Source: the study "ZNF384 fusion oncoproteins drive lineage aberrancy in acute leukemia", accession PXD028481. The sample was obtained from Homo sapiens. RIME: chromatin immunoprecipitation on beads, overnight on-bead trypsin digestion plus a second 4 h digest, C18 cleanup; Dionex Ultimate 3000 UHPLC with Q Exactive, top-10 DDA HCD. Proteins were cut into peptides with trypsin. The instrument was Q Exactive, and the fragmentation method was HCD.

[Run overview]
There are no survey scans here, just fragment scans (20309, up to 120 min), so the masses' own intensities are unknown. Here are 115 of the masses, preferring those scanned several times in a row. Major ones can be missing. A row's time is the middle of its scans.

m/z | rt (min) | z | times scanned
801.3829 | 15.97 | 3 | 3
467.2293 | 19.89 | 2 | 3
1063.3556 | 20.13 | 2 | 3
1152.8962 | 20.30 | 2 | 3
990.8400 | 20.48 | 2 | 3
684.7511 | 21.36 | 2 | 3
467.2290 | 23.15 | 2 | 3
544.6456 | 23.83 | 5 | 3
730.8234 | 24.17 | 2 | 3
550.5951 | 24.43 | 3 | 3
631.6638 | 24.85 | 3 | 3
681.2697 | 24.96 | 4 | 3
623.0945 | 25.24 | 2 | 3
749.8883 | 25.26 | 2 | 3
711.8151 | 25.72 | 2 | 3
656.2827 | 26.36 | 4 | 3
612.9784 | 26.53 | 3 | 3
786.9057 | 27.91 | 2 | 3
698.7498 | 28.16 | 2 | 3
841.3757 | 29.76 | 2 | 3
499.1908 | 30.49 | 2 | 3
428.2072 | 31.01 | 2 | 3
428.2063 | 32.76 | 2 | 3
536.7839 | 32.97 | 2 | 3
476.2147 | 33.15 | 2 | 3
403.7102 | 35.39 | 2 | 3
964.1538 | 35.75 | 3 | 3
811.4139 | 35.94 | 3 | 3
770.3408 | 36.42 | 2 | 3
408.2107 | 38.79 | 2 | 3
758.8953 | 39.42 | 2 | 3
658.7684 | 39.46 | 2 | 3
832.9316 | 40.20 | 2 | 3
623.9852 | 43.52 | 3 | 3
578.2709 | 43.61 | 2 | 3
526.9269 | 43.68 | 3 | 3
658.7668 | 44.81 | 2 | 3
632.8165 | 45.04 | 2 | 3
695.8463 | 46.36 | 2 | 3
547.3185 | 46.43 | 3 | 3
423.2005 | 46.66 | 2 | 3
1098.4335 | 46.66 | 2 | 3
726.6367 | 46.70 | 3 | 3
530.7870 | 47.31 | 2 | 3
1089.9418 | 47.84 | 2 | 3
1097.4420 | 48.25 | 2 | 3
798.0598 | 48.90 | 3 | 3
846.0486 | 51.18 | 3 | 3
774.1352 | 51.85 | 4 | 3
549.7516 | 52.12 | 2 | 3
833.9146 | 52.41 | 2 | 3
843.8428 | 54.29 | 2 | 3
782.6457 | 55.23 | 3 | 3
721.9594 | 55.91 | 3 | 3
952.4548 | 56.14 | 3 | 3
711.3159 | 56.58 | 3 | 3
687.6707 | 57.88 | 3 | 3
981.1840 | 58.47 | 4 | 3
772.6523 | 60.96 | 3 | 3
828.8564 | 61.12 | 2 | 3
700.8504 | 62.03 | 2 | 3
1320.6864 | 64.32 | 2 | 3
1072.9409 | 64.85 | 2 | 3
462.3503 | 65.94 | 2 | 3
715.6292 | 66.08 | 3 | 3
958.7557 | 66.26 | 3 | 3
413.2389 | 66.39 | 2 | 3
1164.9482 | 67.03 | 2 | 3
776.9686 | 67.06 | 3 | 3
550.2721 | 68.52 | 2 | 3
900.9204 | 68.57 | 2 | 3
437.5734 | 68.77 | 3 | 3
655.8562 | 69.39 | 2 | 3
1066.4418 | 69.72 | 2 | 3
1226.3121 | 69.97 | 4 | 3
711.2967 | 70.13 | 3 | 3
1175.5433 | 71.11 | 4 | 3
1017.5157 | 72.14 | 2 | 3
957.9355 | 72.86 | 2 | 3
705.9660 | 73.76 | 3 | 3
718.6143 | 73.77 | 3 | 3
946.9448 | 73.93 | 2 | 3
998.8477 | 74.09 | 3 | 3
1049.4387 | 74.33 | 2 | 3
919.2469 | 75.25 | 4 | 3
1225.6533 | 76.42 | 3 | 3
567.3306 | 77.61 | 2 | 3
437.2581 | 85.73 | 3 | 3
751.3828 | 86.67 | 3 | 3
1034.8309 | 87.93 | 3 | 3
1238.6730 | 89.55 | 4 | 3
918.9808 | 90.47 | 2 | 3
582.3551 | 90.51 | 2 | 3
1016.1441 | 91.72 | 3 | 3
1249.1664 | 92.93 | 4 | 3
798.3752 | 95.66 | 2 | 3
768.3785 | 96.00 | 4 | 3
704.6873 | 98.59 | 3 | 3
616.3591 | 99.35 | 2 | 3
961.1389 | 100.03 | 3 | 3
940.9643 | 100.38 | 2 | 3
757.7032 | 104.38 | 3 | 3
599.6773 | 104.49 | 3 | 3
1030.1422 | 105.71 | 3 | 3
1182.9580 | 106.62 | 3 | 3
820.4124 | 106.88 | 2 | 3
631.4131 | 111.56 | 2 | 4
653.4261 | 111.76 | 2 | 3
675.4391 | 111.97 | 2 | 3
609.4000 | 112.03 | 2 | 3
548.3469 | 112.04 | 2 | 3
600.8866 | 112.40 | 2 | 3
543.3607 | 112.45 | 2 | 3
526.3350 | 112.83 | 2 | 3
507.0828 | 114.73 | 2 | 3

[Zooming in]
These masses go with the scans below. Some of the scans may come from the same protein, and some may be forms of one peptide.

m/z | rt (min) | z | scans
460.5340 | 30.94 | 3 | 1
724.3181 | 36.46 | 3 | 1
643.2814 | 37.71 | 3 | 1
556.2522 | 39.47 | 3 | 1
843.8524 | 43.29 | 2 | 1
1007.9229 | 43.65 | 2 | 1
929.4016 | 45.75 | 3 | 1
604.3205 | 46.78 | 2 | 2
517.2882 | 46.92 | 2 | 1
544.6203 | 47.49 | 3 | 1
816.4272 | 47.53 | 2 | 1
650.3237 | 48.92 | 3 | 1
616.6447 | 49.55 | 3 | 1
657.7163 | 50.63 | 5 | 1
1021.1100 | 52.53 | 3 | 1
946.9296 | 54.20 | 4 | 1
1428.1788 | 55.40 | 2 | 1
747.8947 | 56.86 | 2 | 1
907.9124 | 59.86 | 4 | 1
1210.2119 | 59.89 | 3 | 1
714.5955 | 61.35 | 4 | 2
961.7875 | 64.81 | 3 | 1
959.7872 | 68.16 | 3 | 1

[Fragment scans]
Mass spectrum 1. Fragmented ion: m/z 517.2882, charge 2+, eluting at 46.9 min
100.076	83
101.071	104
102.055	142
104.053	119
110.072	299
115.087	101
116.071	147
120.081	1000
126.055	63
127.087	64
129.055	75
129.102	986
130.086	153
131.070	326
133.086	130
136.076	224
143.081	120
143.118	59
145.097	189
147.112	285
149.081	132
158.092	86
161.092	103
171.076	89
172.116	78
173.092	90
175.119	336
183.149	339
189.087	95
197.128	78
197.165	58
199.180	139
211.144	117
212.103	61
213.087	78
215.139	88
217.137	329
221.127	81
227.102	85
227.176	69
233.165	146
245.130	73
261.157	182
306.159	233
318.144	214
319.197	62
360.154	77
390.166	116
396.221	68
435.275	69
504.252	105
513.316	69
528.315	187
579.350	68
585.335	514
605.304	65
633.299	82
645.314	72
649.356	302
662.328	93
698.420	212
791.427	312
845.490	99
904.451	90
Putative peptide: STFLGPGLGGK
Assignment confidence: 99%
Protein: Transcription factor E2-alpha (TCF3, P15923)
Annotation: y(1) at 147.112 | y(3) at 261.157 | y(6) at 528.315 | y(7) at 585.335 | y(8) at 698.420 | y(9) at 845.490 | b(2) at 189.087 | y(1)-H2O at 129.102 | y(1)-NH3 at 130.086 | b(2)-H2O at 171.076 | b(3)-H2O at 318.144 | a(2) at 161.092 | int. GPG at 212.103 | F immonium at 120.081

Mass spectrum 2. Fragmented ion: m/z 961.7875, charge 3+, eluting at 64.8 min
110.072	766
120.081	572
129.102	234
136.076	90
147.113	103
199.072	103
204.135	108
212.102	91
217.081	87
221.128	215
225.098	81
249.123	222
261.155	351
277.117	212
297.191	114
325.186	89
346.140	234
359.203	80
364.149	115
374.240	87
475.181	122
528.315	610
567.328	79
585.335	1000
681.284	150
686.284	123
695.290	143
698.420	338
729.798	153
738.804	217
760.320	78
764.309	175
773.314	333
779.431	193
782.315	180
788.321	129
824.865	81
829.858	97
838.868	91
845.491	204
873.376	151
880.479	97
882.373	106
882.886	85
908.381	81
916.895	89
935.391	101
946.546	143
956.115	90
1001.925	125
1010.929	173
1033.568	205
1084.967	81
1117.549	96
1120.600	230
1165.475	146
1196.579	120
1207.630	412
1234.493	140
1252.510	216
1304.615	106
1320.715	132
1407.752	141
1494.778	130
Compared with scan 1, this peptide measures about 1849.78 Da heavier. Recurring here: that scan's y(1), y(3), y(6), y(7), y(8) and y(9).
Putative peptide: [Formyl]-TFSEGTHFTESHSSLSSSTFLGPGLGGK
Assignment confidence: 70%
Other contenders: T[Formyl]FSEGTHFTESHSSLSSSTFLGPGLGGK (10%); TFS[Formyl]EGTHFTESHSSLSSSTFLGPGLGGK (10%)
Protein: Transcription factor E2-alpha (TCF3, P15923)
Annotation for the leading candidate: y(1) at 147.113 | y(2) at 204.135 | y(3) at 261.155 | y(4) at 374.240 | y(6) at 528.315 | y(7) at 585.335 | y(8) at 698.420 | y(9) at 845.491 | y(11) at 1033.568 | y(12) at 1120.600 | y(13) at 1207.630 | y(14) at 1320.715 | y(15) at 1407.752 | y(16) at 1494.778 | b(2) at 277.117 | b(3) at 364.149 | b(7) at 788.321 | b(8) at 935.391 | b(10) at 1165.475 | b(11) at 1252.510 | b(12)²⁺ at 695.290 | b(13)²⁺ at 738.804 | b(14)²⁺ at 782.315 | b(15)²⁺ at 838.868 | b(16)²⁺ at 882.373 | y(1)-H2O at 129.102 | b(3)-H2O at 346.140 | b(4)-H2O at 475.181 | b(11)-H2O at 1234.493 | b(12)-H2O²⁺ at 686.284 | b(13)-H2O²⁺ at 729.798 | b(14)-H2O²⁺ at 773.314 | b(15)-H2O²⁺ at 829.858 | b(16)-H2O²⁺ at 873.376 | b(17)-H2O²⁺ at 916.895 | b(19)-H2O²⁺ at 1010.929 | a(2) at 249.123 | prec-NH3³⁺ at 956.115 | int. SE-H2O at 199.072 | int. GPG at 212.102 | int. SE at 217.081 | int. SH at 225.098 | int. LGPG at 325.186 | H immonium at 110.072 | F immonium at 120.081

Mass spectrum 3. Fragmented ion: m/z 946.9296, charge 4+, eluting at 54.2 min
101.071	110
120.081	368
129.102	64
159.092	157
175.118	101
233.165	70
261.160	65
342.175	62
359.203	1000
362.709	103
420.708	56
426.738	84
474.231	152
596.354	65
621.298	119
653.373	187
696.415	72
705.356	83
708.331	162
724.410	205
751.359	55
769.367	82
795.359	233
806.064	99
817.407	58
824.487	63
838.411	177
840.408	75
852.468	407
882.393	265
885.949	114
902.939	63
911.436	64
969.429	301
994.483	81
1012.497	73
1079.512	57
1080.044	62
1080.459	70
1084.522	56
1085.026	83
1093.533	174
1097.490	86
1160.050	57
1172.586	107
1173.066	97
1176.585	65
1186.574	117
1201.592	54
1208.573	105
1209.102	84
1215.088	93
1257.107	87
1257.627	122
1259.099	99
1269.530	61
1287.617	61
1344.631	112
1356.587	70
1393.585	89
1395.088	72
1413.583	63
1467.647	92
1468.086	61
Putative peptide: RPASLAGAQFGGSGLEDRPSSGSWGSGDQSSSSFDPSR
Assignment confidence: 90%
Protein: Transcription factor E2-alpha (TCF3, P15923)
Annotation: y(1) at 175.118 | y(3) at 359.203 | y(4) at 474.231 | y(5) at 621.298 | y(6) at 708.331 | y(7) at 795.359 | y(8) at 882.393 | y(9) at 969.429 | y(10) at 1097.490 | y(12) at 1269.530 | y(14) at 1413.583 | y(28)²⁺ at 1393.585 | b(6) at 596.354 | b(7) at 653.373 | b(8) at 724.410 | b(8)²⁺ at 362.709 | b(9) at 852.468 | b(9)²⁺ at 426.738 | b(14) at 1257.627 | b(18)²⁺ at 885.949 | b(23)²⁺ at 1093.533 | b(24)²⁺ at 1186.574 | b(25)²⁺ at 1215.088 | b(28)²⁺ at 1344.631 | y(3)-NH3 at 342.175 | y(10)-NH3 at 1080.459 | b(21)-H2O²⁺ at 1012.497 | b(23)-H2O²⁺ at 1084.522 | b(23)-NH3²⁺ at 1085.026 | a(8) at 696.415 | Q immonium at 101.071 | F immonium at 120.081 | W immonium at 159.092

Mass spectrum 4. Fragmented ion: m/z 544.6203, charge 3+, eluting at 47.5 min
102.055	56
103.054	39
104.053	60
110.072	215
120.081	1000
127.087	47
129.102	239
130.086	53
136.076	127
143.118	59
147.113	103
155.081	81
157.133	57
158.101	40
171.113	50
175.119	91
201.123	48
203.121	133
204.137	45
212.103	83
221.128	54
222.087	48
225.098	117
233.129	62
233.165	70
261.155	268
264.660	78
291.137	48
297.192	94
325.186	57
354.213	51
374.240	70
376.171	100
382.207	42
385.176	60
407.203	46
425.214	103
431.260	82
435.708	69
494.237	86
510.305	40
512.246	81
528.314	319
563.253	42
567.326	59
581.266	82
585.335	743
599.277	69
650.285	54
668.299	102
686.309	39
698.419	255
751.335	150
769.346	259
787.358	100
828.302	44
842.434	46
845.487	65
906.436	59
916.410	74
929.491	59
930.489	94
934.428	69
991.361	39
Against scan 1, this peptide measures about 598.28 Da heavier. The peaks in common include scan 1's y(1), y(3), y(6), y(7), y(8) and y(9). Moved by the same mass: that scan's b(2) to 787.358 (b(8) here).
Putative peptide: HSSLSSSTFLGPGLGGK
Assignment confidence: 99%
Protein: Transcription factor E2-alpha (TCF3, P15923)
Annotation: y(1) at 147.113 | y(2) at 204.137 | y(3) at 261.155 | y(4) at 374.240 | y(5) at 431.260 | y(6) at 528.314 | y(6)²⁺ at 264.660 | y(7) at 585.335 | y(8) at 698.419 | y(9) at 845.487 | b(2) at 225.098 | b(4) at 425.214 | b(5) at 512.246 | b(6) at 599.277 | b(7) at 686.309 | b(8) at 787.358 | b(9) at 934.428 | y(1)-H2O at 129.102 | y(1)-NH3 at 130.086 | b(4)-H2O at 407.203 | b(5)-H2O at 494.237 | b(6)-H2O at 581.266 | b(6)-H2O²⁺ at 291.137 | b(7)-H2O at 668.299 | b(8)-H2O at 769.346 | b(8)-H2O²⁺ at 385.176 | b(9)-H2O at 916.410 | a(9) at 906.436 | int. GP-CO at 127.087 | int. LG-CO at 143.118 | int. GP at 155.081 | int. LG at 171.113 | int. SL at 201.123 | int. GPG at 212.103 | int. LGPG at 325.186 | int. PGLGG at 382.207 | H immonium at 110.072 | F immonium at 120.081

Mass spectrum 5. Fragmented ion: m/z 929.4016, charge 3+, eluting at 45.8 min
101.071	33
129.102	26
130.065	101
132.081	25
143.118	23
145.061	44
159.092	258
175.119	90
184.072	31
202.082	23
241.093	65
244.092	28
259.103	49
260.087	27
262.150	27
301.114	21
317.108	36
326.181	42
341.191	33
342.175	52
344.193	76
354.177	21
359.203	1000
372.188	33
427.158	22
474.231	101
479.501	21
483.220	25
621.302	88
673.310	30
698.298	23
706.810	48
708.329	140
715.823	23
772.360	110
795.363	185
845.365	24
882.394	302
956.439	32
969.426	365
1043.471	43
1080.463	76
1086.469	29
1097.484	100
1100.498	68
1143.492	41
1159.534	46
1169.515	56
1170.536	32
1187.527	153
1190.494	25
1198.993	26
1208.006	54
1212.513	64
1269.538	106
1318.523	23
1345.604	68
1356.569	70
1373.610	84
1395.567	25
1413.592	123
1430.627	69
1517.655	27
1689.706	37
Compared with scan 3, this peptide measures about 998.51 Da lighter. Recurring here: that scan's y(5), y(6), y(7), y(8), y(9), y(10), y(12) and y(14). Shifted by that mass, divided by the ion's charge: that scan's b(25)²⁺ to 715.823 (b(15)²⁺ here), b(28)²⁺ to 845.365 (b(18)²⁺ here).
Putative peptide: GGSGLEDRPSSGSWGSGDQSSSSFDPSR
Assignment confidence: 99%
Protein: Transcription factor E2-alpha (TCF3, P15923)
Annotation: y(1) at 175.119 | y(2) at 262.150 | y(3) at 359.203 | y(4) at 474.231 | y(5) at 621.302 | y(6) at 708.329 | y(7) at 795.363 | y(8) at 882.394 | y(9) at 969.426 | y(10) at 1097.484 | y(11) at 1212.513 | y(12) at 1269.538 | y(13) at 1356.569 | y(14) at 1413.592 | y(22)²⁺ at 1143.492 | y(23)²⁺ at 1208.006 | b(3) at 202.082 | b(4) at 259.103 | b(5) at 372.188 | b(8) at 772.360 | b(10) at 956.439 | b(11) at 1043.471 | b(12) at 1100.498 | b(13) at 1187.527 | b(14) at 1373.610 | b(15) at 1430.627 | b(15)²⁺ at 715.823 | b(16) at 1517.655 | b(18) at 1689.706 | b(18)²⁺ at 845.365 | y(3)-H2O at 341.191 | y(3)-NH3 at 342.175 | y(10)-NH3 at 1080.463 | y(14)-H2O at 1395.567 | y(14)-H2O²⁺ at 698.298 | y(23)-H2O²⁺ at 1198.993 | b(3)-H2O at 184.072 | b(4)-H2O at 241.093 | b(5)-H2O at 354.177 | b(6)-H2O at 483.220 | b(13)-H2O at 1169.515 | b(15)-H2O²⁺ at 706.810 | a(5) at 344.193 | a(13) at 1159.534 | a(14) at 1345.604 | int. GS at 145.061 | int. DQ at 244.092 | int. SGD at 260.087 | int. GDQ at 301.114 | int. GSGD at 317.108 | Q immonium at 101.071 | W immonium at 159.092

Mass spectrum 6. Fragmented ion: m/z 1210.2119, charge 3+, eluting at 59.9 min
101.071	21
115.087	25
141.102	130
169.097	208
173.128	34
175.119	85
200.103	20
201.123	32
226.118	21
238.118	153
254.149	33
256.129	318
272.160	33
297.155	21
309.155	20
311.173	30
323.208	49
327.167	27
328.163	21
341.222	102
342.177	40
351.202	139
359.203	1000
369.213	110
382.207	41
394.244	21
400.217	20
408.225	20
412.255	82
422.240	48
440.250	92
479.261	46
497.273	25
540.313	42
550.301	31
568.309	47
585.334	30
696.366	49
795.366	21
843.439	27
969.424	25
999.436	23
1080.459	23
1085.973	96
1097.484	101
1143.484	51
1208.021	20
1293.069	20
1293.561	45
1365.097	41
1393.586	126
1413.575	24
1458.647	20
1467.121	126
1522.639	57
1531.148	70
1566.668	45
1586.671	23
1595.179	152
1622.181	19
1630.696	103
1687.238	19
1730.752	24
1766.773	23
Compared with scan 3, this peptide measures about 156.08 Da lighter. Shared peaks include that scan's y(1), y(3), y(7), y(9), y(10), y(14) and y(28)²⁺.
Putative peptide: PASLAGAQFGGSGLEDRPSSGSWGSGDQSSSSFDPSR
Assignment confidence: 99%
Protein: Transcription factor E2-alpha (TCF3, P15923)
Annotation: y(1) at 175.119 | y(3) at 359.203 | y(7) at 795.366 | y(9) at 969.424 | y(10) at 1097.484 | y(14) at 1413.575 | y(21)²⁺ at 1085.973 | y(22)²⁺ at 1143.484 | y(23)²⁺ at 1208.021 | y(25)²⁺ at 1293.069 | y(27)²⁺ at 1365.097 | y(28)²⁺ at 1393.586 | y(29)²⁺ at 1467.121 | y(30)²⁺ at 1531.148 | y(31)²⁺ at 1566.668 | y(32)²⁺ at 1595.179 | y(33)²⁺ at 1630.696 | y(34)²⁺ at 1687.238 | y(35)²⁺ at 1730.752 | b(2) at 169.097 | b(3) at 256.129 | b(4) at 369.213 | b(5) at 440.250 | b(6) at 497.273 | b(7) at 568.309 | b(8) at 696.366 | b(9) at 843.439 | y(3)-NH3 at 342.177 | y(10)-NH3 at 1080.459 | y(29)-NH3²⁺ at 1458.647 | y(30)-NH3²⁺ at 1522.639 | y(32)-NH3²⁺ at 1586.671 | y(33)-NH3²⁺ at 1622.181 | b(3)-H2O at 238.118 | b(4)-H2O at 351.202 | b(5)-H2O at 422.240 | b(6)-H2O at 479.261 | b(7)-H2O at 550.301 | a(2) at 141.102 | a(5) at 412.255 | a(7) at 540.313 | int. SL-CO at 173.128 | int. AQ at 200.103 | int. SL at 201.123 | int. ASL-H2O at 254.149 | int. ASL at 272.160 | int. AGAQ at 328.163 | Q immonium at 101.071 | y(25)²⁺+i at 1293.561

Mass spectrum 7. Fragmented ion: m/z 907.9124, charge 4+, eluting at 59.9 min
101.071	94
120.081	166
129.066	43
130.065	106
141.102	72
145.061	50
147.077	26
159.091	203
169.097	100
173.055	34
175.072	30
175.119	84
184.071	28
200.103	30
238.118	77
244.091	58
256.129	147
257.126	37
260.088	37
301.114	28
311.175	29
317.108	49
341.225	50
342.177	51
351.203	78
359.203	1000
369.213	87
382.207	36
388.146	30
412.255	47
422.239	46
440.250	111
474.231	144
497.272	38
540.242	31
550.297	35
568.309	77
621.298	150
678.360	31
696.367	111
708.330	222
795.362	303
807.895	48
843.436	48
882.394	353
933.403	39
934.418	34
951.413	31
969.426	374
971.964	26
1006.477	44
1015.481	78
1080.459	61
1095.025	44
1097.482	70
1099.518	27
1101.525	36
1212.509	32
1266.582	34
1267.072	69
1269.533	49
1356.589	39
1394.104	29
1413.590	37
Same neutral mass as scan 6, in a different charge state and at about the same time. The peaks in common include scan 6's b(8), b(9), y(1), y(3), y(7), y(9), y(10) and y(14).
Putative peptide: PASLAGAQFGGSGLEDRPSSGSWGSGDQSSSSFDPSR
Assignment confidence: 99%
Protein: Transcription factor E2-alpha (TCF3, P15923)
Annotation: y(1) at 175.119 | y(3) at 359.203 | y(4) at 474.231 | y(5) at 621.298 | y(6) at 708.330 | y(7) at 795.362 | y(8) at 882.394 | y(9) at 969.426 | y(10) at 1097.482 | y(11) at 1212.509 | y(12) at 1269.533 | y(14) at 1413.590 | b(2) at 169.097 | b(3) at 256.129 | b(4) at 369.213 | b(5) at 440.250 | b(6) at 497.272 | b(7) at 568.309 | b(8) at 696.367 | b(9) at 843.436 | b(13) at 1101.525 | b(17)²⁺ at 807.895 | b(21)²⁺ at 971.964 | b(22)²⁺ at 1015.481 | b(27)²⁺ at 1266.582 | y(3)-NH3 at 342.177 | y(9)-H2O at 951.413 | y(10)-NH3 at 1080.459 | y(10)-H2O²⁺ at 540.242 | b(3)-H2O at 238.118 | b(4)-H2O at 351.203 | b(5)-H2O at 422.239 | b(7)-H2O at 550.297 | b(8)-H2O at 678.360 | b(22)-H2O²⁺ at 1006.477 | b(23)-H2O²⁺ at 1099.518 | a(2) at 141.102 | a(5) at 412.255 | int. AG at 129.066 | int. GS at 145.061 | int. SS-CO at 147.077 | int. GD at 173.055 | int. SS at 175.072 | int. AQ at 200.103 | int. DQ at 244.091 | int. GAQ at 257.126 | int. SGD at 260.088 | int. GDQ at 301.114 | int. GSGD at 317.108 | int. SGDQ at 388.146 | Q immonium at 101.071 | F immonium at 120.081 | W immonium at 159.091

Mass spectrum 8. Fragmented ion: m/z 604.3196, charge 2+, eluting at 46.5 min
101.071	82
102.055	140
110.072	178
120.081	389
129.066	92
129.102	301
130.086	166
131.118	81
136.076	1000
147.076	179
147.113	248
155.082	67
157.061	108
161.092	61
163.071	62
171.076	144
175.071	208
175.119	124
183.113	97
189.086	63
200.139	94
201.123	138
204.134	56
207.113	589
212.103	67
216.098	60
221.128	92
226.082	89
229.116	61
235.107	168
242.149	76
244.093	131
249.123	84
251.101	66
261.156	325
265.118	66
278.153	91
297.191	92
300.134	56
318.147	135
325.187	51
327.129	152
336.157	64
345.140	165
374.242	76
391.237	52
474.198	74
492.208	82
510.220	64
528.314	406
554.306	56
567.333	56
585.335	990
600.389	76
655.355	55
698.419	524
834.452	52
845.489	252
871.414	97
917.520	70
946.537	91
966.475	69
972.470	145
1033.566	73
Compared with scan 1, the neutral mass is about 174.06 Da heavier. Shared peaks include scan 1's y(1), y(3), y(6), y(7), y(8) and y(9).
Putative peptide: SSSTFLGPGLGGK
Assignment confidence: 99%
Protein: Transcription factor E2-alpha (TCF3, P15923)
Annotation: y(1) at 147.113 | y(2) at 204.134 | y(3) at 261.156 | y(4) at 374.242 | y(6) at 528.314 | y(7) at 585.335 | y(8) at 698.419 | y(9) at 845.489 | y(10) at 946.537 | y(11) at 1033.566 | b(2) at 175.071 | b(5) at 510.220 | y(1)-H2O at 129.102 | y(1)-NH3 at 130.086 | b(2)-H2O at 157.061 | b(3)-H2O at 244.093 | b(4)-H2O at 345.140 | b(5)-H2O at 492.208 | a(2) at 147.076 | int. GP at 155.082 | int. ST-CO at 161.092 | int. ST-H2O at 171.076 | int. ST at 189.086 | int. GPG at 212.103 | int. TF-CO at 221.128 | int. TF at 249.123 | int. STF-H2O at 318.147 | int. LGPG at 325.187 | int. STF at 336.157 | F immonium at 120.081

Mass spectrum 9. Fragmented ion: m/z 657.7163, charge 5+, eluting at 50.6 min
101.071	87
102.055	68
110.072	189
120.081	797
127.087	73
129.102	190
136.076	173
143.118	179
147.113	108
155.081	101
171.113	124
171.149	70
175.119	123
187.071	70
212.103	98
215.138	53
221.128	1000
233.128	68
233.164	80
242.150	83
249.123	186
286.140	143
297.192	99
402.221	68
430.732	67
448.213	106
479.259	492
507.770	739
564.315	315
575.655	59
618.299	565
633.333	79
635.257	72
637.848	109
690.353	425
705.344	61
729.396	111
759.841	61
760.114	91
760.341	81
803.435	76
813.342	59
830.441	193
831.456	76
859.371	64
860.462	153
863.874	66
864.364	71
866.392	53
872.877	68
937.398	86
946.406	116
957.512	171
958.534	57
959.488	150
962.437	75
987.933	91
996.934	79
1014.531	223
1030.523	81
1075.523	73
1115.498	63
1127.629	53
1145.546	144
Putative peptide: TFSEGTHFTESHSSLSSSTFLGPGLGGKSGER
Assignment confidence: 90%
Protein: Transcription factor E2-alpha (TCF3, P15923)
Annotation: y(1) at 175.119 | y(4) at 448.213 | y(6) at 633.333 | y(7) at 690.353 | y(8) at 803.435 | y(8)²⁺ at 402.221 | y(9) at 860.462 | y(9)²⁺ at 430.732 | y(10) at 957.512 | y(10)²⁺ at 479.259 | y(11) at 1014.531 | y(11)²⁺ at 507.770 | y(12) at 1127.629 | y(12)²⁺ at 564.315 | y(13)²⁺ at 637.848 | b(2) at 249.123 | b(16)-H2O²⁺ at 859.371 | b(18)-H2O²⁺ at 946.406 | b(19)-H2O²⁺ at 996.934 | a(2) at 221.128 | int. GP-CO at 127.087 | int. LG-CO at 143.118 | int. GP at 155.081 | int. LG at 171.113 | int. EG at 187.071 | int. GPG at 212.103 | E immonium at 102.055 | H immonium at 110.072 | F immonium at 120.081

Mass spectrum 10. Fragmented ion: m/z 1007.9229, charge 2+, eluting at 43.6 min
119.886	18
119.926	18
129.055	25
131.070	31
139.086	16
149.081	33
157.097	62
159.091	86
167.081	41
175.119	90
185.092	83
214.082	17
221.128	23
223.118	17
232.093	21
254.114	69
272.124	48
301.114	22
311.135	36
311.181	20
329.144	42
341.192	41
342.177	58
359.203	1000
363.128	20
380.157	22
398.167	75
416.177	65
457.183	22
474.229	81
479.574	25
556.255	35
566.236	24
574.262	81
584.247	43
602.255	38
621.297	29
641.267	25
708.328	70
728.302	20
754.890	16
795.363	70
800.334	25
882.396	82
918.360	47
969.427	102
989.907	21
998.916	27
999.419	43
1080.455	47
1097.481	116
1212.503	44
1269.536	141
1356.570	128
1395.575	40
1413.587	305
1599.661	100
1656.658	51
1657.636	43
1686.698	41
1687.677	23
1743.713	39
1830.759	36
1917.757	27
Relative to scan 5, the neutral mass is about 771.35 Da lighter. Shared peaks include that scan's y(7), y(8), y(9), y(10), y(11), y(12), y(13) and y(14). Shifted by that mass: that scan's b(10) to 185.092 (b(2) here), b(11) to 272.124 (b(3) here), b(12) to 329.144 (b(4) here), b(13) to 416.177 (b(5) here), b(14) to 602.255 (b(6) here).
Putative peptide: PSSGSWGSGDQSSSSFDPSR
Assignment confidence: 99%
Protein: Transcription factor E2-alpha (TCF3, P15923)
Annotation: y(1) at 175.119 | y(3) at 359.203 | y(4) at 474.229 | y(5) at 621.297 | y(6) at 708.328 | y(7) at 795.363 | y(8) at 882.396 | y(9) at 969.427 | y(10) at 1097.481 | y(11) at 1212.503 | y(12) at 1269.536 | y(13) at 1356.570 | y(14) at 1413.587 | y(15) at 1599.661 | y(15)²⁺ at 800.334 | y(16) at 1686.698 | y(17) at 1743.713 | y(18) at 1830.759 | y(19) at 1917.757 | b(2) at 185.092 | b(3) at 272.124 | b(4) at 329.144 | b(5) at 416.177 | b(6) at 602.255 | b(10) at 918.360 | b(17) at 1656.658 | y(3)-H2O at 341.192 | y(3)-NH3 at 342.177 | y(10)-NH3 at 1080.455 | y(14)-H2O at 1395.575 | b(2)-H2O at 167.081 | b(3)-H2O at 254.114 | b(4)-H2O at 311.135 | b(5)-H2O at 398.167 | b(6)-H2O at 584.247 | b(7)-H2O at 641.267 | b(8)-H2O at 728.302 | a(2) at 157.097 | a(6) at 574.262 | prec-H2O²⁺ at 998.916 | prec-NH3²⁺ at 999.419 | int. SSG-H2O at 214.082 | int. SSG at 232.093 | int. GDQ at 301.114 | W immonium at 159.091

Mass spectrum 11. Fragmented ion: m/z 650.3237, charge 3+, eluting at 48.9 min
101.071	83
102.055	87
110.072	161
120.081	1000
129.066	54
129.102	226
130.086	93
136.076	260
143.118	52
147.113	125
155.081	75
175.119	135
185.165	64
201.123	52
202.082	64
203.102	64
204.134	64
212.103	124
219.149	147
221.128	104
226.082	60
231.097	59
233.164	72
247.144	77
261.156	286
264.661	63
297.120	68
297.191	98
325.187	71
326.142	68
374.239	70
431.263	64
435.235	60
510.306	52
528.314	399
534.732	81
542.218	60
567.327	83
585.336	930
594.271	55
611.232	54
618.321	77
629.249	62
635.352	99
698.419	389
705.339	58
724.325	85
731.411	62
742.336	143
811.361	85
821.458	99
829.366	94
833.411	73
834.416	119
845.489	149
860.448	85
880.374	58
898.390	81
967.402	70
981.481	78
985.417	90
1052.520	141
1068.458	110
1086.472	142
Relative to scan 4, the neutral mass is about 317.11 Da heavier. Recurring here: that scan's y(3), y(4), y(5), y(6), y(6)²⁺, y(7), y(8) and y(9). Shifted by that mass: scan 4's b(2) to 542.218 (b(5) here), b(4) to 742.336 (b(7) here), b(5) to 829.366 (b(8) here).
Putative peptide: TESHSSLSSSTFLGPGLGGK
Assignment confidence: 99%
Protein: Transcription factor E2-alpha (TCF3, P15923)
Annotation: y(1) at 147.113 | y(2) at 204.134 | y(3) at 261.156 | y(4) at 374.239 | y(5) at 431.263 | y(6) at 528.314 | y(6)²⁺ at 264.661 | y(7) at 585.336 | y(8) at 698.419 | y(9) at 845.489 | b(2) at 231.097 | b(5) at 542.218 | b(6) at 629.249 | b(7) at 742.336 | b(8) at 829.366 | y(1)-H2O at 129.102 | y(1)-NH3 at 130.086 | b(7)-H2O at 724.325 | b(8)-H2O at 811.361 | b(9)-H2O at 898.390 | b(10)-H2O at 985.417 | b(11)-H2O at 1086.472 | a(2) at 203.102 | int. GP at 155.081 | int. SL at 201.123 | int. GPG at 212.103 | int. LGPG at 325.187 | E immonium at 102.055 | H immonium at 110.072 | F immonium at 120.081

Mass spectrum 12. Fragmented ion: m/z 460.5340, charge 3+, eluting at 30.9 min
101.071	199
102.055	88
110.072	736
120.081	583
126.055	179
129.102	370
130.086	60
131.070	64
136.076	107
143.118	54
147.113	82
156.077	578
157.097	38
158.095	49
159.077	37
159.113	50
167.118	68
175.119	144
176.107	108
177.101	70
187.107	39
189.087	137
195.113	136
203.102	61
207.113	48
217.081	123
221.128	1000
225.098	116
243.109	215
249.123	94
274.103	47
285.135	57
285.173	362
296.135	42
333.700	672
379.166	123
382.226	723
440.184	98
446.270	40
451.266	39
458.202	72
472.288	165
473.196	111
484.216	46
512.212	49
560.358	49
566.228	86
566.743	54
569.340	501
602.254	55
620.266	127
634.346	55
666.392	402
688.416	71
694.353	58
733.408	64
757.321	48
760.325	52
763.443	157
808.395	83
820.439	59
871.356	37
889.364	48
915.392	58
Putative peptide: TFSEGTHFTESH
Assignment confidence: 99%
Protein: Transcription factor E2-alpha (TCF3, P15923)
Annotation: y(1) at 156.077 | y(2) at 243.109 | y(4) at 473.196 | y(5) at 620.266 | y(6) at 757.321 | y(6)²⁺ at 379.166 | y(8) at 915.392 | y(8)²⁺ at 458.202 | b(2) at 249.123 | b(7) at 760.325 | y(2)-H2O at 225.098 | y(5)-H2O at 602.254 | a(2) at 221.128 | int. SEG at 274.103 | int. GTH at 296.135 | E immonium at 102.055 | H immonium at 110.072 | F immonium at 120.081

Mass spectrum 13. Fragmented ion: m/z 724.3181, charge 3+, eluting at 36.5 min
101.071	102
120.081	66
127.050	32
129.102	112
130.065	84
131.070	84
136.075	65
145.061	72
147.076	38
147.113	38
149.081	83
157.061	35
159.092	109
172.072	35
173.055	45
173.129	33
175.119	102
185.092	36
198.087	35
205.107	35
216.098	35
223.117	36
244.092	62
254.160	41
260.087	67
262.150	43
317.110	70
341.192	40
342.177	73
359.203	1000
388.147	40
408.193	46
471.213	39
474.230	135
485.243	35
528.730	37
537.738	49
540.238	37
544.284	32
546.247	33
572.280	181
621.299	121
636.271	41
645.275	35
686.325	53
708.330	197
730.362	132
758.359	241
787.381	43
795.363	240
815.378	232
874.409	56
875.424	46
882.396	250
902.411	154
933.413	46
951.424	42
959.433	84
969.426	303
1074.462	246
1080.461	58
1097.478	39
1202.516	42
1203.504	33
Relative to scan 10, this peptide measures about 156.10 Da heavier. Recurring here: scan 10's y(3), y(4), y(5), y(6), y(7), y(8), y(9) and y(10). Shifted by that mass: that scan's b(2) to 341.192 (b(3) here), b(4) to 485.243 (b(5) here), b(5) to 572.280 (b(6) here), b(6) to 758.359 (b(7) here), b(10) to 1074.462 (b(11) here).
Putative peptide: RPSSGSWGSGDQSSSSFDPSR
Assignment confidence: 99%
Protein: Transcription factor E2-alpha (TCF3, P15923)
Annotation: y(1) at 175.119 | y(2) at 262.150 | y(3) at 359.203 | y(4) at 474.230 | y(5) at 621.299 | y(6) at 708.330 | y(7) at 795.363 | y(8) at 882.396 | y(9) at 969.426 | y(10) at 1097.478 | b(2) at 254.160 | b(3) at 341.192 | b(5) at 485.243 | b(6) at 572.280 | b(7) at 758.359 | b(8) at 815.378 | b(8)²⁺ at 408.193 | b(9) at 902.411 | b(10) at 959.433 | b(11) at 1074.462 | b(11)²⁺ at 537.738 | b(12) at 1202.516 | b(13)²⁺ at 645.275 | y(3)-NH3 at 342.177 | y(9)-H2O at 951.424 | y(10)-NH3 at 1080.461 | y(10)-H2O²⁺ at 540.238 | b(10)-H2O²⁺ at 471.213 | b(11)-H2O²⁺ at 528.730 | b(13)-H2O²⁺ at 636.271 | a(6) at 544.284 | a(7) at 730.362 | a(8) at 787.381 | int. SG-H2O at 127.050 | int. SG at 145.061 | int. GD at 173.055 | int. PS at 185.092 | int. QS-H2O at 198.087 | int. QS at 216.098 | int. DQ at 244.092 | int. SGD at 260.087 | int. GSGD at 317.110 | int. SGDQ at 388.147 | Q immonium at 101.071 | F immonium at 120.081 | W immonium at 159.092

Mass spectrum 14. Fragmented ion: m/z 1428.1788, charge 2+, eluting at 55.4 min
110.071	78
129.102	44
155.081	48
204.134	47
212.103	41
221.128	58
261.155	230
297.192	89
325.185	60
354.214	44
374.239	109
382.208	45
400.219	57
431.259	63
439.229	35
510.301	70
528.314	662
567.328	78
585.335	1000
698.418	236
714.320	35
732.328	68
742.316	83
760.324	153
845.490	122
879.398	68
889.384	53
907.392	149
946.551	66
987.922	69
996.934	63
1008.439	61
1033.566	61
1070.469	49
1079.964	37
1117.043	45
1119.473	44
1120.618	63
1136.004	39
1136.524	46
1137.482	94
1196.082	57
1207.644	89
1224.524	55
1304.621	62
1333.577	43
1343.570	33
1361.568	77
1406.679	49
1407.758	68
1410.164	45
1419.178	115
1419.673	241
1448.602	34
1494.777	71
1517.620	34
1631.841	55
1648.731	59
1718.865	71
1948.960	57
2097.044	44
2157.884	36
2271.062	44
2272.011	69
Compared with scan 9, the neutral mass is about 429.20 Da lighter. Moved by the same mass: that scan's y(6) to 204.134 (y(2) here), y(7) to 261.155 (y(3) here), y(8) to 374.239 (y(4) here), y(9) to 431.259 (y(5) here), y(10) to 528.314 (y(6) here).
Putative peptide: TFSEGTHFTESHSSLSSSTFLGPGLGGK
Assignment confidence: 99%
Protein: Transcription factor E2-alpha (TCF3, P15923)
Annotation: y(2) at 204.134 | y(3) at 261.155 | y(4) at 374.239 | y(5) at 431.259 | y(6) at 528.314 | y(7) at 585.335 | y(8) at 698.418 | y(9) at 845.490 | y(11) at 1033.566 | y(13) at 1207.644 | y(15) at 1407.758 | y(16) at 1494.777 | y(17) at 1631.841 | y(18) at 1718.865 | y(20) at 1948.960 | y(22)²⁺ at 1117.043 | y(24)²⁺ at 1196.082 | b(7) at 760.324 | b(8) at 907.392 | b(9) at 1008.439 | b(10) at 1137.482 | b(11) at 1224.524 | b(12) at 1361.568 | b(13) at 1448.602 | b(15) at 1648.731 | b(21)²⁺ at 1136.004 | y(1)-H2O at 129.102 | b(7)-H2O at 742.316 | b(8)-H2O at 889.384 | b(10)-H2O at 1119.473 | b(12)-H2O at 1343.570 | b(14)-H2O at 1517.620 | b(19)-H2O²⁺ at 996.934 | b(20)-H2O²⁺ at 1070.469 | a(2) at 221.128 | a(7) at 732.328 | a(8) at 879.398 | a(12) at 1333.577 | prec-H2O²⁺ at 1419.178 | prec-NH3²⁺ at 1419.673 | int. GP at 155.081 | int. GPG at 212.103 | int. LGPG at 325.185 | int. PGLGG at 382.208 | H immonium at 110.071

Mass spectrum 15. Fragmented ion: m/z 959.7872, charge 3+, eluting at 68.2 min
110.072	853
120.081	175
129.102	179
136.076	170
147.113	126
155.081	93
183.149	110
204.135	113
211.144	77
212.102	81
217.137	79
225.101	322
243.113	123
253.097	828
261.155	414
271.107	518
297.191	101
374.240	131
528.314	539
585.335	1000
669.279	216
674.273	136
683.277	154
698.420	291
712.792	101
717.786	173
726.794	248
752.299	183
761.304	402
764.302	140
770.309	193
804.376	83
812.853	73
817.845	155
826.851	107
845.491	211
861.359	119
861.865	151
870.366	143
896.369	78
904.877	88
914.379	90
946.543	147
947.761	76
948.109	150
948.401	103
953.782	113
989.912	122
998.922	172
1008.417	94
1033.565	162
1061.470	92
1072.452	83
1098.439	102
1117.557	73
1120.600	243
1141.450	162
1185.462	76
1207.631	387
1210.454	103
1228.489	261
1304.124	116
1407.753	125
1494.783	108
Putative peptide: unassigned

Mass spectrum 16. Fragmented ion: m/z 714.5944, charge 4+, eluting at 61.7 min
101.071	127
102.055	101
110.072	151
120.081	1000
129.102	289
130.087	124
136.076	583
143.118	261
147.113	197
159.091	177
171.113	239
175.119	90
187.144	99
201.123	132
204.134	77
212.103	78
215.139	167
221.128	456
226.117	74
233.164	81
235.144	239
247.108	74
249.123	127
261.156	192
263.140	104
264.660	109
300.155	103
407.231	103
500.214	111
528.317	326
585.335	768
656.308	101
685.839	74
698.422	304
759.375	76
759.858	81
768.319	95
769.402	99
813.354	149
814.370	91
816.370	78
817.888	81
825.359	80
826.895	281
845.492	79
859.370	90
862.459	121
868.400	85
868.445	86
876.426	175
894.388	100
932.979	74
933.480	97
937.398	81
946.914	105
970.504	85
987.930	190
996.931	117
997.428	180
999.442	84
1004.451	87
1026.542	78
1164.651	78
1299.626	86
The same neutral mass as scan 14, at another charge, but 6 min later. Shared peaks include that scan's y(2), y(3), y(6), y(7), y(8) and y(9).
Putative peptide: TFSEGTHFTESHSSLSSSTFLGPGLGGK
Assignment confidence: 90%
Protein: Transcription factor E2-alpha (TCF3, P15923)
Annotation: y(1) at 147.113 | y(2) at 204.134 | y(3) at 261.156 | y(6) at 528.317 | y(6)²⁺ at 264.660 | y(7) at 585.335 | y(8) at 698.422 | y(9) at 845.492 | b(2) at 249.123 | b(14)²⁺ at 768.319 | y(1)-H2O at 129.102 | y(1)-NH3 at 130.087 | b(16)-H2O²⁺ at 859.370 | b(19)-H2O²⁺ at 996.931 | a(2) at 221.128 | int. LG-CO at 143.118 | int. LG at 171.113 | int. SL at 201.123 | int. GPG at 212.103 | E immonium at 102.055 | H immonium at 110.072 | F immonium at 120.081 | b(19)-H2O²⁺+i at 997.428

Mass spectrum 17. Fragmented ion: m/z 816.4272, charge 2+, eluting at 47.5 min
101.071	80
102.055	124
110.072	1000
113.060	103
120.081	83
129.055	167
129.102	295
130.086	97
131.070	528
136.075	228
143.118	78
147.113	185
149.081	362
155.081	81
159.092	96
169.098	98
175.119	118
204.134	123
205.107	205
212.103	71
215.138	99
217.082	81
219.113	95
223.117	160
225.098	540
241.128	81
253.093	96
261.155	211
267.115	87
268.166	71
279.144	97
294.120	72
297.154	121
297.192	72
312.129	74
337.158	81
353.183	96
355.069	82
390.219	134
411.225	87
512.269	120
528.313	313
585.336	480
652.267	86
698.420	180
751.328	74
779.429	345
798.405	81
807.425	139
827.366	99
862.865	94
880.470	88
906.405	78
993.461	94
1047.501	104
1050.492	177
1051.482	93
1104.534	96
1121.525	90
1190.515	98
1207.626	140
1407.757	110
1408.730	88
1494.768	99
Same neutral mass as scan 4, in a different charge state and at about the same time. Shared peaks include scan 4's b(2), y(1), y(2), y(3), y(6), y(7) and y(8).
Putative peptide: HSSLSSSTFLGPGLGGK
Assignment confidence: 99%
Protein: Transcription factor E2-alpha (TCF3, P15923)
Annotation: y(1) at 147.113 | y(2) at 204.134 | y(3) at 261.155 | y(6) at 528.313 | y(7) at 585.336 | y(8) at 698.420 | y(13) at 1207.626 | y(15) at 1407.757 | y(16) at 1494.768 | b(2) at 225.098 | b(3) at 312.129 | b(10) at 1047.501 | b(11) at 1104.534 | y(1)-H2O at 129.102 | y(1)-NH3 at 130.086 | b(3)-H2O at 294.120 | prec-H2O²⁺ at 807.425 | int. GP at 155.081 | int. GPG at 212.103 | int. LGP at 268.166 | H immonium at 110.072 | F immonium at 120.081

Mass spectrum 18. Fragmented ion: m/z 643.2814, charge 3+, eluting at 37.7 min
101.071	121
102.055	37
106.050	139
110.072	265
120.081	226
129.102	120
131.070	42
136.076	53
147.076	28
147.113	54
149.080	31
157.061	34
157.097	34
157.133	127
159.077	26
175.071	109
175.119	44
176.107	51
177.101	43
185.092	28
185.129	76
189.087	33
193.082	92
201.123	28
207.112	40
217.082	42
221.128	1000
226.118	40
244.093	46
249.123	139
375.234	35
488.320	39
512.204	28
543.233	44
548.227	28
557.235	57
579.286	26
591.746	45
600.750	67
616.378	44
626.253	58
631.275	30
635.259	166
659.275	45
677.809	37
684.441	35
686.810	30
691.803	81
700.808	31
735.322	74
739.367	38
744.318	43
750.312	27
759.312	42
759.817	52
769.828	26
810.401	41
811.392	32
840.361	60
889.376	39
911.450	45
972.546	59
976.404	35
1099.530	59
Putative peptide: TFSEGTHFTESHSSLSSS
Assignment confidence: 45%
Protein: Transcription factor E2-alpha (TCF3, P15923), if the peptide is right
Annotation: y(1) at 106.050 | y(2) at 193.082 | y(16)²⁺ at 840.361 | b(2) at 249.123 | y(2)-H2O at 175.071 | b(8)-H2O at 889.376 | b(14)-H2O²⁺ at 759.312 | a(2) at 221.128 | int. GT at 159.077 | int. SE-CO at 189.087 | int. SL at 201.123 | int. SE at 217.082 | E immonium at 102.055 | H immonium at 110.072 | F immonium at 120.081 | b(14)-H2O²⁺+i at 759.817

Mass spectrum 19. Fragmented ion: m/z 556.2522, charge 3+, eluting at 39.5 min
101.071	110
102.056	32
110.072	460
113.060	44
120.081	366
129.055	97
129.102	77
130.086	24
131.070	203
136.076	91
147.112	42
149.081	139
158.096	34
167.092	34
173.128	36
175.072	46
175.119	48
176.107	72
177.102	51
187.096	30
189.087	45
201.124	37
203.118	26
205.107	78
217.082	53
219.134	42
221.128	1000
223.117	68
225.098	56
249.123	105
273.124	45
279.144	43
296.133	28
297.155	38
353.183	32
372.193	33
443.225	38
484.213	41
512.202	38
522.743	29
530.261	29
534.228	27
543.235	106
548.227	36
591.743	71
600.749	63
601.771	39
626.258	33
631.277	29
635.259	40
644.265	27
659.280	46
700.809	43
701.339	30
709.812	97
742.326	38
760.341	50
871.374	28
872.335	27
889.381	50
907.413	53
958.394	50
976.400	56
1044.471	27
Compared with scan 12, this peptide measures about 287.15 Da heavier. Shared peaks include that scan's b(2). Moved by the same mass, divided by the ion's charge: that scan's y(1) to 443.225 (y(4) here), y(2) to 530.261 (y(5) here), y(5) to 907.413 (y(8) here), y(6) to 1044.471 (y(9) here), y(6)²⁺ to 522.743 (y(9)²⁺ here).
Putative peptide: TFSEGTHFTESHSSL
Assignment confidence: 99%
Protein: Transcription factor E2-alpha (TCF3, P15923)
Annotation: y(2) at 219.134 | y(4) at 443.225 | y(5) at 530.261 | y(8) at 907.413 | y(9) at 1044.471 | y(9)²⁺ at 522.743 | y(11)²⁺ at 601.771 | y(13)²⁺ at 709.812 | b(2) at 249.123 | y(2)-H2O at 201.124 | y(13)-H2O²⁺ at 700.809 | b(7)-H2O at 742.326 | b(8)-H2O at 889.381 | a(2) at 221.128 | int. SS at 175.072 | int. SE-CO at 189.087 | int. SE at 217.082 | int. SH at 225.098 | int. GTH at 296.133 | E immonium at 102.056 | H immonium at 110.072 | F immonium at 120.081

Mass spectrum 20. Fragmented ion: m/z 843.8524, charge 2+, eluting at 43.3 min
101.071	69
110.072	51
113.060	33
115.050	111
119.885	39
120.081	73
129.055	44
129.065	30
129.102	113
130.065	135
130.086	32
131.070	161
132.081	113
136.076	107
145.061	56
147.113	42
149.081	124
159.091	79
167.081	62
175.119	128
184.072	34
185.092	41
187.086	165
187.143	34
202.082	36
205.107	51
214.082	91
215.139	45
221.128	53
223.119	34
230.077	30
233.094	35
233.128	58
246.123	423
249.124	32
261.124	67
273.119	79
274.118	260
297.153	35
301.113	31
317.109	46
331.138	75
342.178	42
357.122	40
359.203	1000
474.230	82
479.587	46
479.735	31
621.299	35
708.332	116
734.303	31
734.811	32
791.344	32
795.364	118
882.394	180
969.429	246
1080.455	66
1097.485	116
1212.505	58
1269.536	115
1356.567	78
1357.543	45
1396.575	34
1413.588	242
Against scan 10, the neutral mass is about 328.14 Da lighter. Shared peaks include that scan's y(7), y(8), y(9), y(10), y(11), y(12), y(13) and y(14). Shifted by that mass: scan 10's b(6) to 274.118 (b(2) here).
Putative peptide: SWGSGDQSSSSFDPSR
Assignment confidence: 99%
Protein: Transcription factor E2-alpha (TCF3, P15923)
Annotation: y(1) at 175.119 | y(3) at 359.203 | y(4) at 474.230 | y(5) at 621.299 | y(6) at 708.332 | y(7) at 795.364 | y(8) at 882.394 | y(9) at 969.429 | y(10) at 1097.485 | y(11) at 1212.505 | y(12) at 1269.536 | y(13) at 1356.567 | y(14) at 1413.588 | b(2) at 274.118 | b(3) at 331.138 | y(3)-NH3 at 342.178 | y(10)-NH3 at 1080.455 | a(2) at 246.123 | int. GS at 145.061 | int. PS-H2O at 167.081 | int. GSG-H2O at 184.072 | int. PS at 185.092 | int. GSG at 202.082 | int. GDQ at 301.113 | int. GSGD at 317.109 | Q immonium at 101.071 | F immonium at 120.081 | W immonium at 159.091

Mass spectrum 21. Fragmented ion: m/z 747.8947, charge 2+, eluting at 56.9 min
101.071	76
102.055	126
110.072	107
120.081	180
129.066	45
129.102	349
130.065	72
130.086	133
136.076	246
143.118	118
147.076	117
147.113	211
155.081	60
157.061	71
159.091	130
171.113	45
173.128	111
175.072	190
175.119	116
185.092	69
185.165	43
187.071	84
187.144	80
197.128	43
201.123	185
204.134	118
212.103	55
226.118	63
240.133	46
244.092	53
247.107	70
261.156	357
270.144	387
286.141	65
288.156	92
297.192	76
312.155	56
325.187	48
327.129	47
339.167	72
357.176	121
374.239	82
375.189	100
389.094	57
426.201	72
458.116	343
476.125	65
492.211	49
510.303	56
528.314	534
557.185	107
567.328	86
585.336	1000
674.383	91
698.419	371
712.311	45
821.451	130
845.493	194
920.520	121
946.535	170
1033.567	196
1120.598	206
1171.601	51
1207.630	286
Relative to scan 4, the neutral mass is about 137.06 Da lighter. Shared peaks include scan 4's y(1), y(2), y(3), y(4), y(6), y(7), y(8) and y(9). Shifted by that mass: that scan's b(4) to 288.156 (b(3) here), b(5) to 375.189 (b(4) here).
Putative peptide: SSLSSSTFLGPGLGGK
Assignment confidence: 99%
Protein: Transcription factor E2-alpha (TCF3, P15923)
Annotation: y(1) at 147.113 | y(2) at 204.134 | y(3) at 261.156 | y(4) at 374.239 | y(6) at 528.314 | y(7) at 585.336 | y(8) at 698.419 | y(9) at 845.493 | y(10) at 946.535 | y(11) at 1033.567 | y(12) at 1120.598 | y(13) at 1207.630 | b(2) at 175.072 | b(3) at 288.156 | b(4) at 375.189 | y(1)-H2O at 129.102 | y(1)-NH3 at 130.086 | b(2)-H2O at 157.061 | b(3)-H2O at 270.144 | b(4)-H2O at 357.176 | a(2) at 147.076 | int. LG-CO at 143.118 | int. GP at 155.081 | int. LG at 171.113 | int. SL-CO at 173.128 | int. SL at 201.123 | int. GPG at 212.103 | int. LGPG at 325.187 | F immonium at 120.081

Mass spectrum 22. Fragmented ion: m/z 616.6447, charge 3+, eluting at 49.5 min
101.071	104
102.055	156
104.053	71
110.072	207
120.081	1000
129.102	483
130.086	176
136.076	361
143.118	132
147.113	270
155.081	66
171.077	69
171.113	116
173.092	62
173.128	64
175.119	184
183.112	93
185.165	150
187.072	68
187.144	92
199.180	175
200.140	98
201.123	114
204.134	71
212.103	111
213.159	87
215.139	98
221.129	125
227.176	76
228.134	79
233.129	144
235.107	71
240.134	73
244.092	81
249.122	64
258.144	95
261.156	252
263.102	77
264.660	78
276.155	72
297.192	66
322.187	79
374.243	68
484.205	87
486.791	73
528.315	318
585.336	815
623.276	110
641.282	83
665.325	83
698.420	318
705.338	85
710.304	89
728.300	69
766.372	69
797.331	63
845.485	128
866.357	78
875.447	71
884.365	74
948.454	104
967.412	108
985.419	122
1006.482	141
Compared with scan 11, this peptide measures about 101.04 Da lighter. Shared peaks include that scan's y(2), y(3), y(4), y(6), y(6)²⁺, y(7), y(8) and y(9).
Putative peptide: ESHSSLSSSTFLGPGLGGK
Assignment confidence: 99%
Protein: Transcription factor E2-alpha (TCF3, P15923)
Annotation: y(1) at 147.113 | y(2) at 204.134 | y(3) at 261.156 | y(4) at 374.243 | y(6) at 528.315 | y(6)²⁺ at 264.660 | y(7) at 585.336 | y(8) at 698.420 | y(9) at 845.485 | y(1)-H2O at 129.102 | y(1)-NH3 at 130.086 | b(6)-H2O at 623.276 | b(7)-H2O at 710.304 | b(10)-H2O at 985.419 | a(1) at 102.055 | int. LG-CO at 143.118 | int. GP at 155.081 | int. LG at 171.113 | int. SL-CO at 173.128 | int. SL-H2O at 183.112 | int. SL at 201.123 | int. GPG at 212.103 | int. TF-CO at 221.129 | int. GLG at 228.134 | int. TF at 249.122 | H immonium at 110.072 | F immonium at 120.081

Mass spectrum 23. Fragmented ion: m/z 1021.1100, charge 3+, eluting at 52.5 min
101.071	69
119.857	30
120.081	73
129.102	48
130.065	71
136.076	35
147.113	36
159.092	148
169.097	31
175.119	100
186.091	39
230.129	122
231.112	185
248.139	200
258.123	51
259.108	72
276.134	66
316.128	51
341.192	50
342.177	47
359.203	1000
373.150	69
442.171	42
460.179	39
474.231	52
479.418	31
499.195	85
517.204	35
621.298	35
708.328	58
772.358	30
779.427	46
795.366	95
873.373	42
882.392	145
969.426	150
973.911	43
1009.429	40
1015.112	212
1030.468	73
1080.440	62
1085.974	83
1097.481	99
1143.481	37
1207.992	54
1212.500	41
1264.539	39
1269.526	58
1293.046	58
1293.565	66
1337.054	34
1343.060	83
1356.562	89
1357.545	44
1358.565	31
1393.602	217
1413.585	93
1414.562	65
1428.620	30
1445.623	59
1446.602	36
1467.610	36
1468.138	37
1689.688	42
Compared with scan 5, the neutral mass is about 275.13 Da heavier. The peaks in common include scan 5's y(9), y(10), y(11), y(12), y(13), y(14), y(22)²⁺ and y(23)²⁺.
Putative peptide: QFGGSGLEDRPSSGSWGSGDQSSSSFDPSR
Assignment confidence: 99%
Protein: Transcription factor E2-alpha (TCF3, P15923)
Annotation: y(1) at 175.119 | y(3) at 359.203 | y(4) at 474.231 | y(5) at 621.298 | y(6) at 708.328 | y(7) at 795.366 | y(8) at 882.392 | y(9) at 969.426 | y(10) at 1097.481 | y(11) at 1212.500 | y(12) at 1269.526 | y(13) at 1356.562 | y(14) at 1413.585 | y(21)²⁺ at 1085.974 | y(22)²⁺ at 1143.481 | y(23)²⁺ at 1207.992 | y(24)²⁺ at 1264.539 | y(25)²⁺ at 1293.046 | y(28)²⁺ at 1393.602 | b(2) at 276.134 | y(3)-H2O at 341.192 | y(3)-NH3 at 342.177 | y(10)-NH3 at 1080.440 | b(2)-H2O at 258.123 | b(2)-NH3 at 259.108 | b(3)-NH3 at 316.128 | b(4)-NH3 at 373.150 | b(5)-NH3 at 460.179 | b(6)-NH3 at 517.204 | b(9)-H2O at 873.373 | b(10)-NH3 at 1030.468 | b(15)-NH3 at 1445.623 | b(20)-H2O²⁺ at 973.911 | b(27)-H2O²⁺ at 1343.060 | a(1) at 101.071 | a(2) at 248.139 | prec-H2O³⁺ at 1015.112 | F immonium at 120.081 | W immonium at 159.092

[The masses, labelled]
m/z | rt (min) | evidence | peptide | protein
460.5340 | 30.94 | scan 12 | TFSEGTHFTESH | TCF3
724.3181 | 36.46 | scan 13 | RPSSGSWGSGDQSSSSFDPSR | TCF3
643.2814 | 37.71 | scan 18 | TFSEGTHFTESHSSLSSS (only a guess) | TCF3, if the peptide is right
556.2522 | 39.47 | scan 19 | TFSEGTHFTESHSSL | TCF3
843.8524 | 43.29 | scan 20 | SWGSGDQSSSSFDPSR | TCF3
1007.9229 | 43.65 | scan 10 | PSSGSWGSGDQSSSSFDPSR | TCF3
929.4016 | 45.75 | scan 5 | GGSGLEDRPSSGSWGSGDQSSSSFDPSR | TCF3
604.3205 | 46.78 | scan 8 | SSSTFLGPGLGGK | TCF3
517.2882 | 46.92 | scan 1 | STFLGPGLGGK | TCF3
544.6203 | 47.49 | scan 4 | HSSLSSSTFLGPGLGGK | TCF3
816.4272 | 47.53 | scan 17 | HSSLSSSTFLGPGLGGK | TCF3
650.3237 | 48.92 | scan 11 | TESHSSLSSSTFLGPGLGGK | TCF3
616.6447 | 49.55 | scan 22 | ESHSSLSSSTFLGPGLGGK | TCF3
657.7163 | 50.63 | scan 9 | TFSEGTHFTESHSSLSSSTFLGPGLGGKSGER | TCF3
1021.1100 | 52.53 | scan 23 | QFGGSGLEDRPSSGSWGSGDQSSSSFDPSR | TCF3
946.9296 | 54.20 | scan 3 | RPASLAGAQFGGSGLEDRPSSGSWGSGDQSSSSFDPSR | TCF3
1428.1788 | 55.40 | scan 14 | TFSEGTHFTESHSSLSSSTFLGPGLGGK | TCF3
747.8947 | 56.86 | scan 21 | SSLSSSTFLGPGLGGK | TCF3
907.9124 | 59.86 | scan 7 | PASLAGAQFGGSGLEDRPSSGSWGSGDQSSSSFDPSR | TCF3
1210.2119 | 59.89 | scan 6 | PASLAGAQFGGSGLEDRPSSGSWGSGDQSSSSFDPSR | TCF3
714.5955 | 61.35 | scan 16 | TFSEGTHFTESHSSLSSSTFLGPGLGGK | TCF3
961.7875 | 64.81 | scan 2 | [Formyl]-TFSEGTHFTESHSSLSSSTFLGPGLGGK (site uncertain) | TCF3
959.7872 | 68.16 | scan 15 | unknown | -

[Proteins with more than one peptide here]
- Scans 1, 2, 3, 4, 5, 6, 7, 8, 9, 10, 11, 12, 13, 14, 16, 17, 19, 20, 21, 22 and 23: 17 peptides of Transcription factor E2-alpha (TCF3, P15923). These scans cover residues 36-105 of its 654 residues. Scan 18 may belong here too.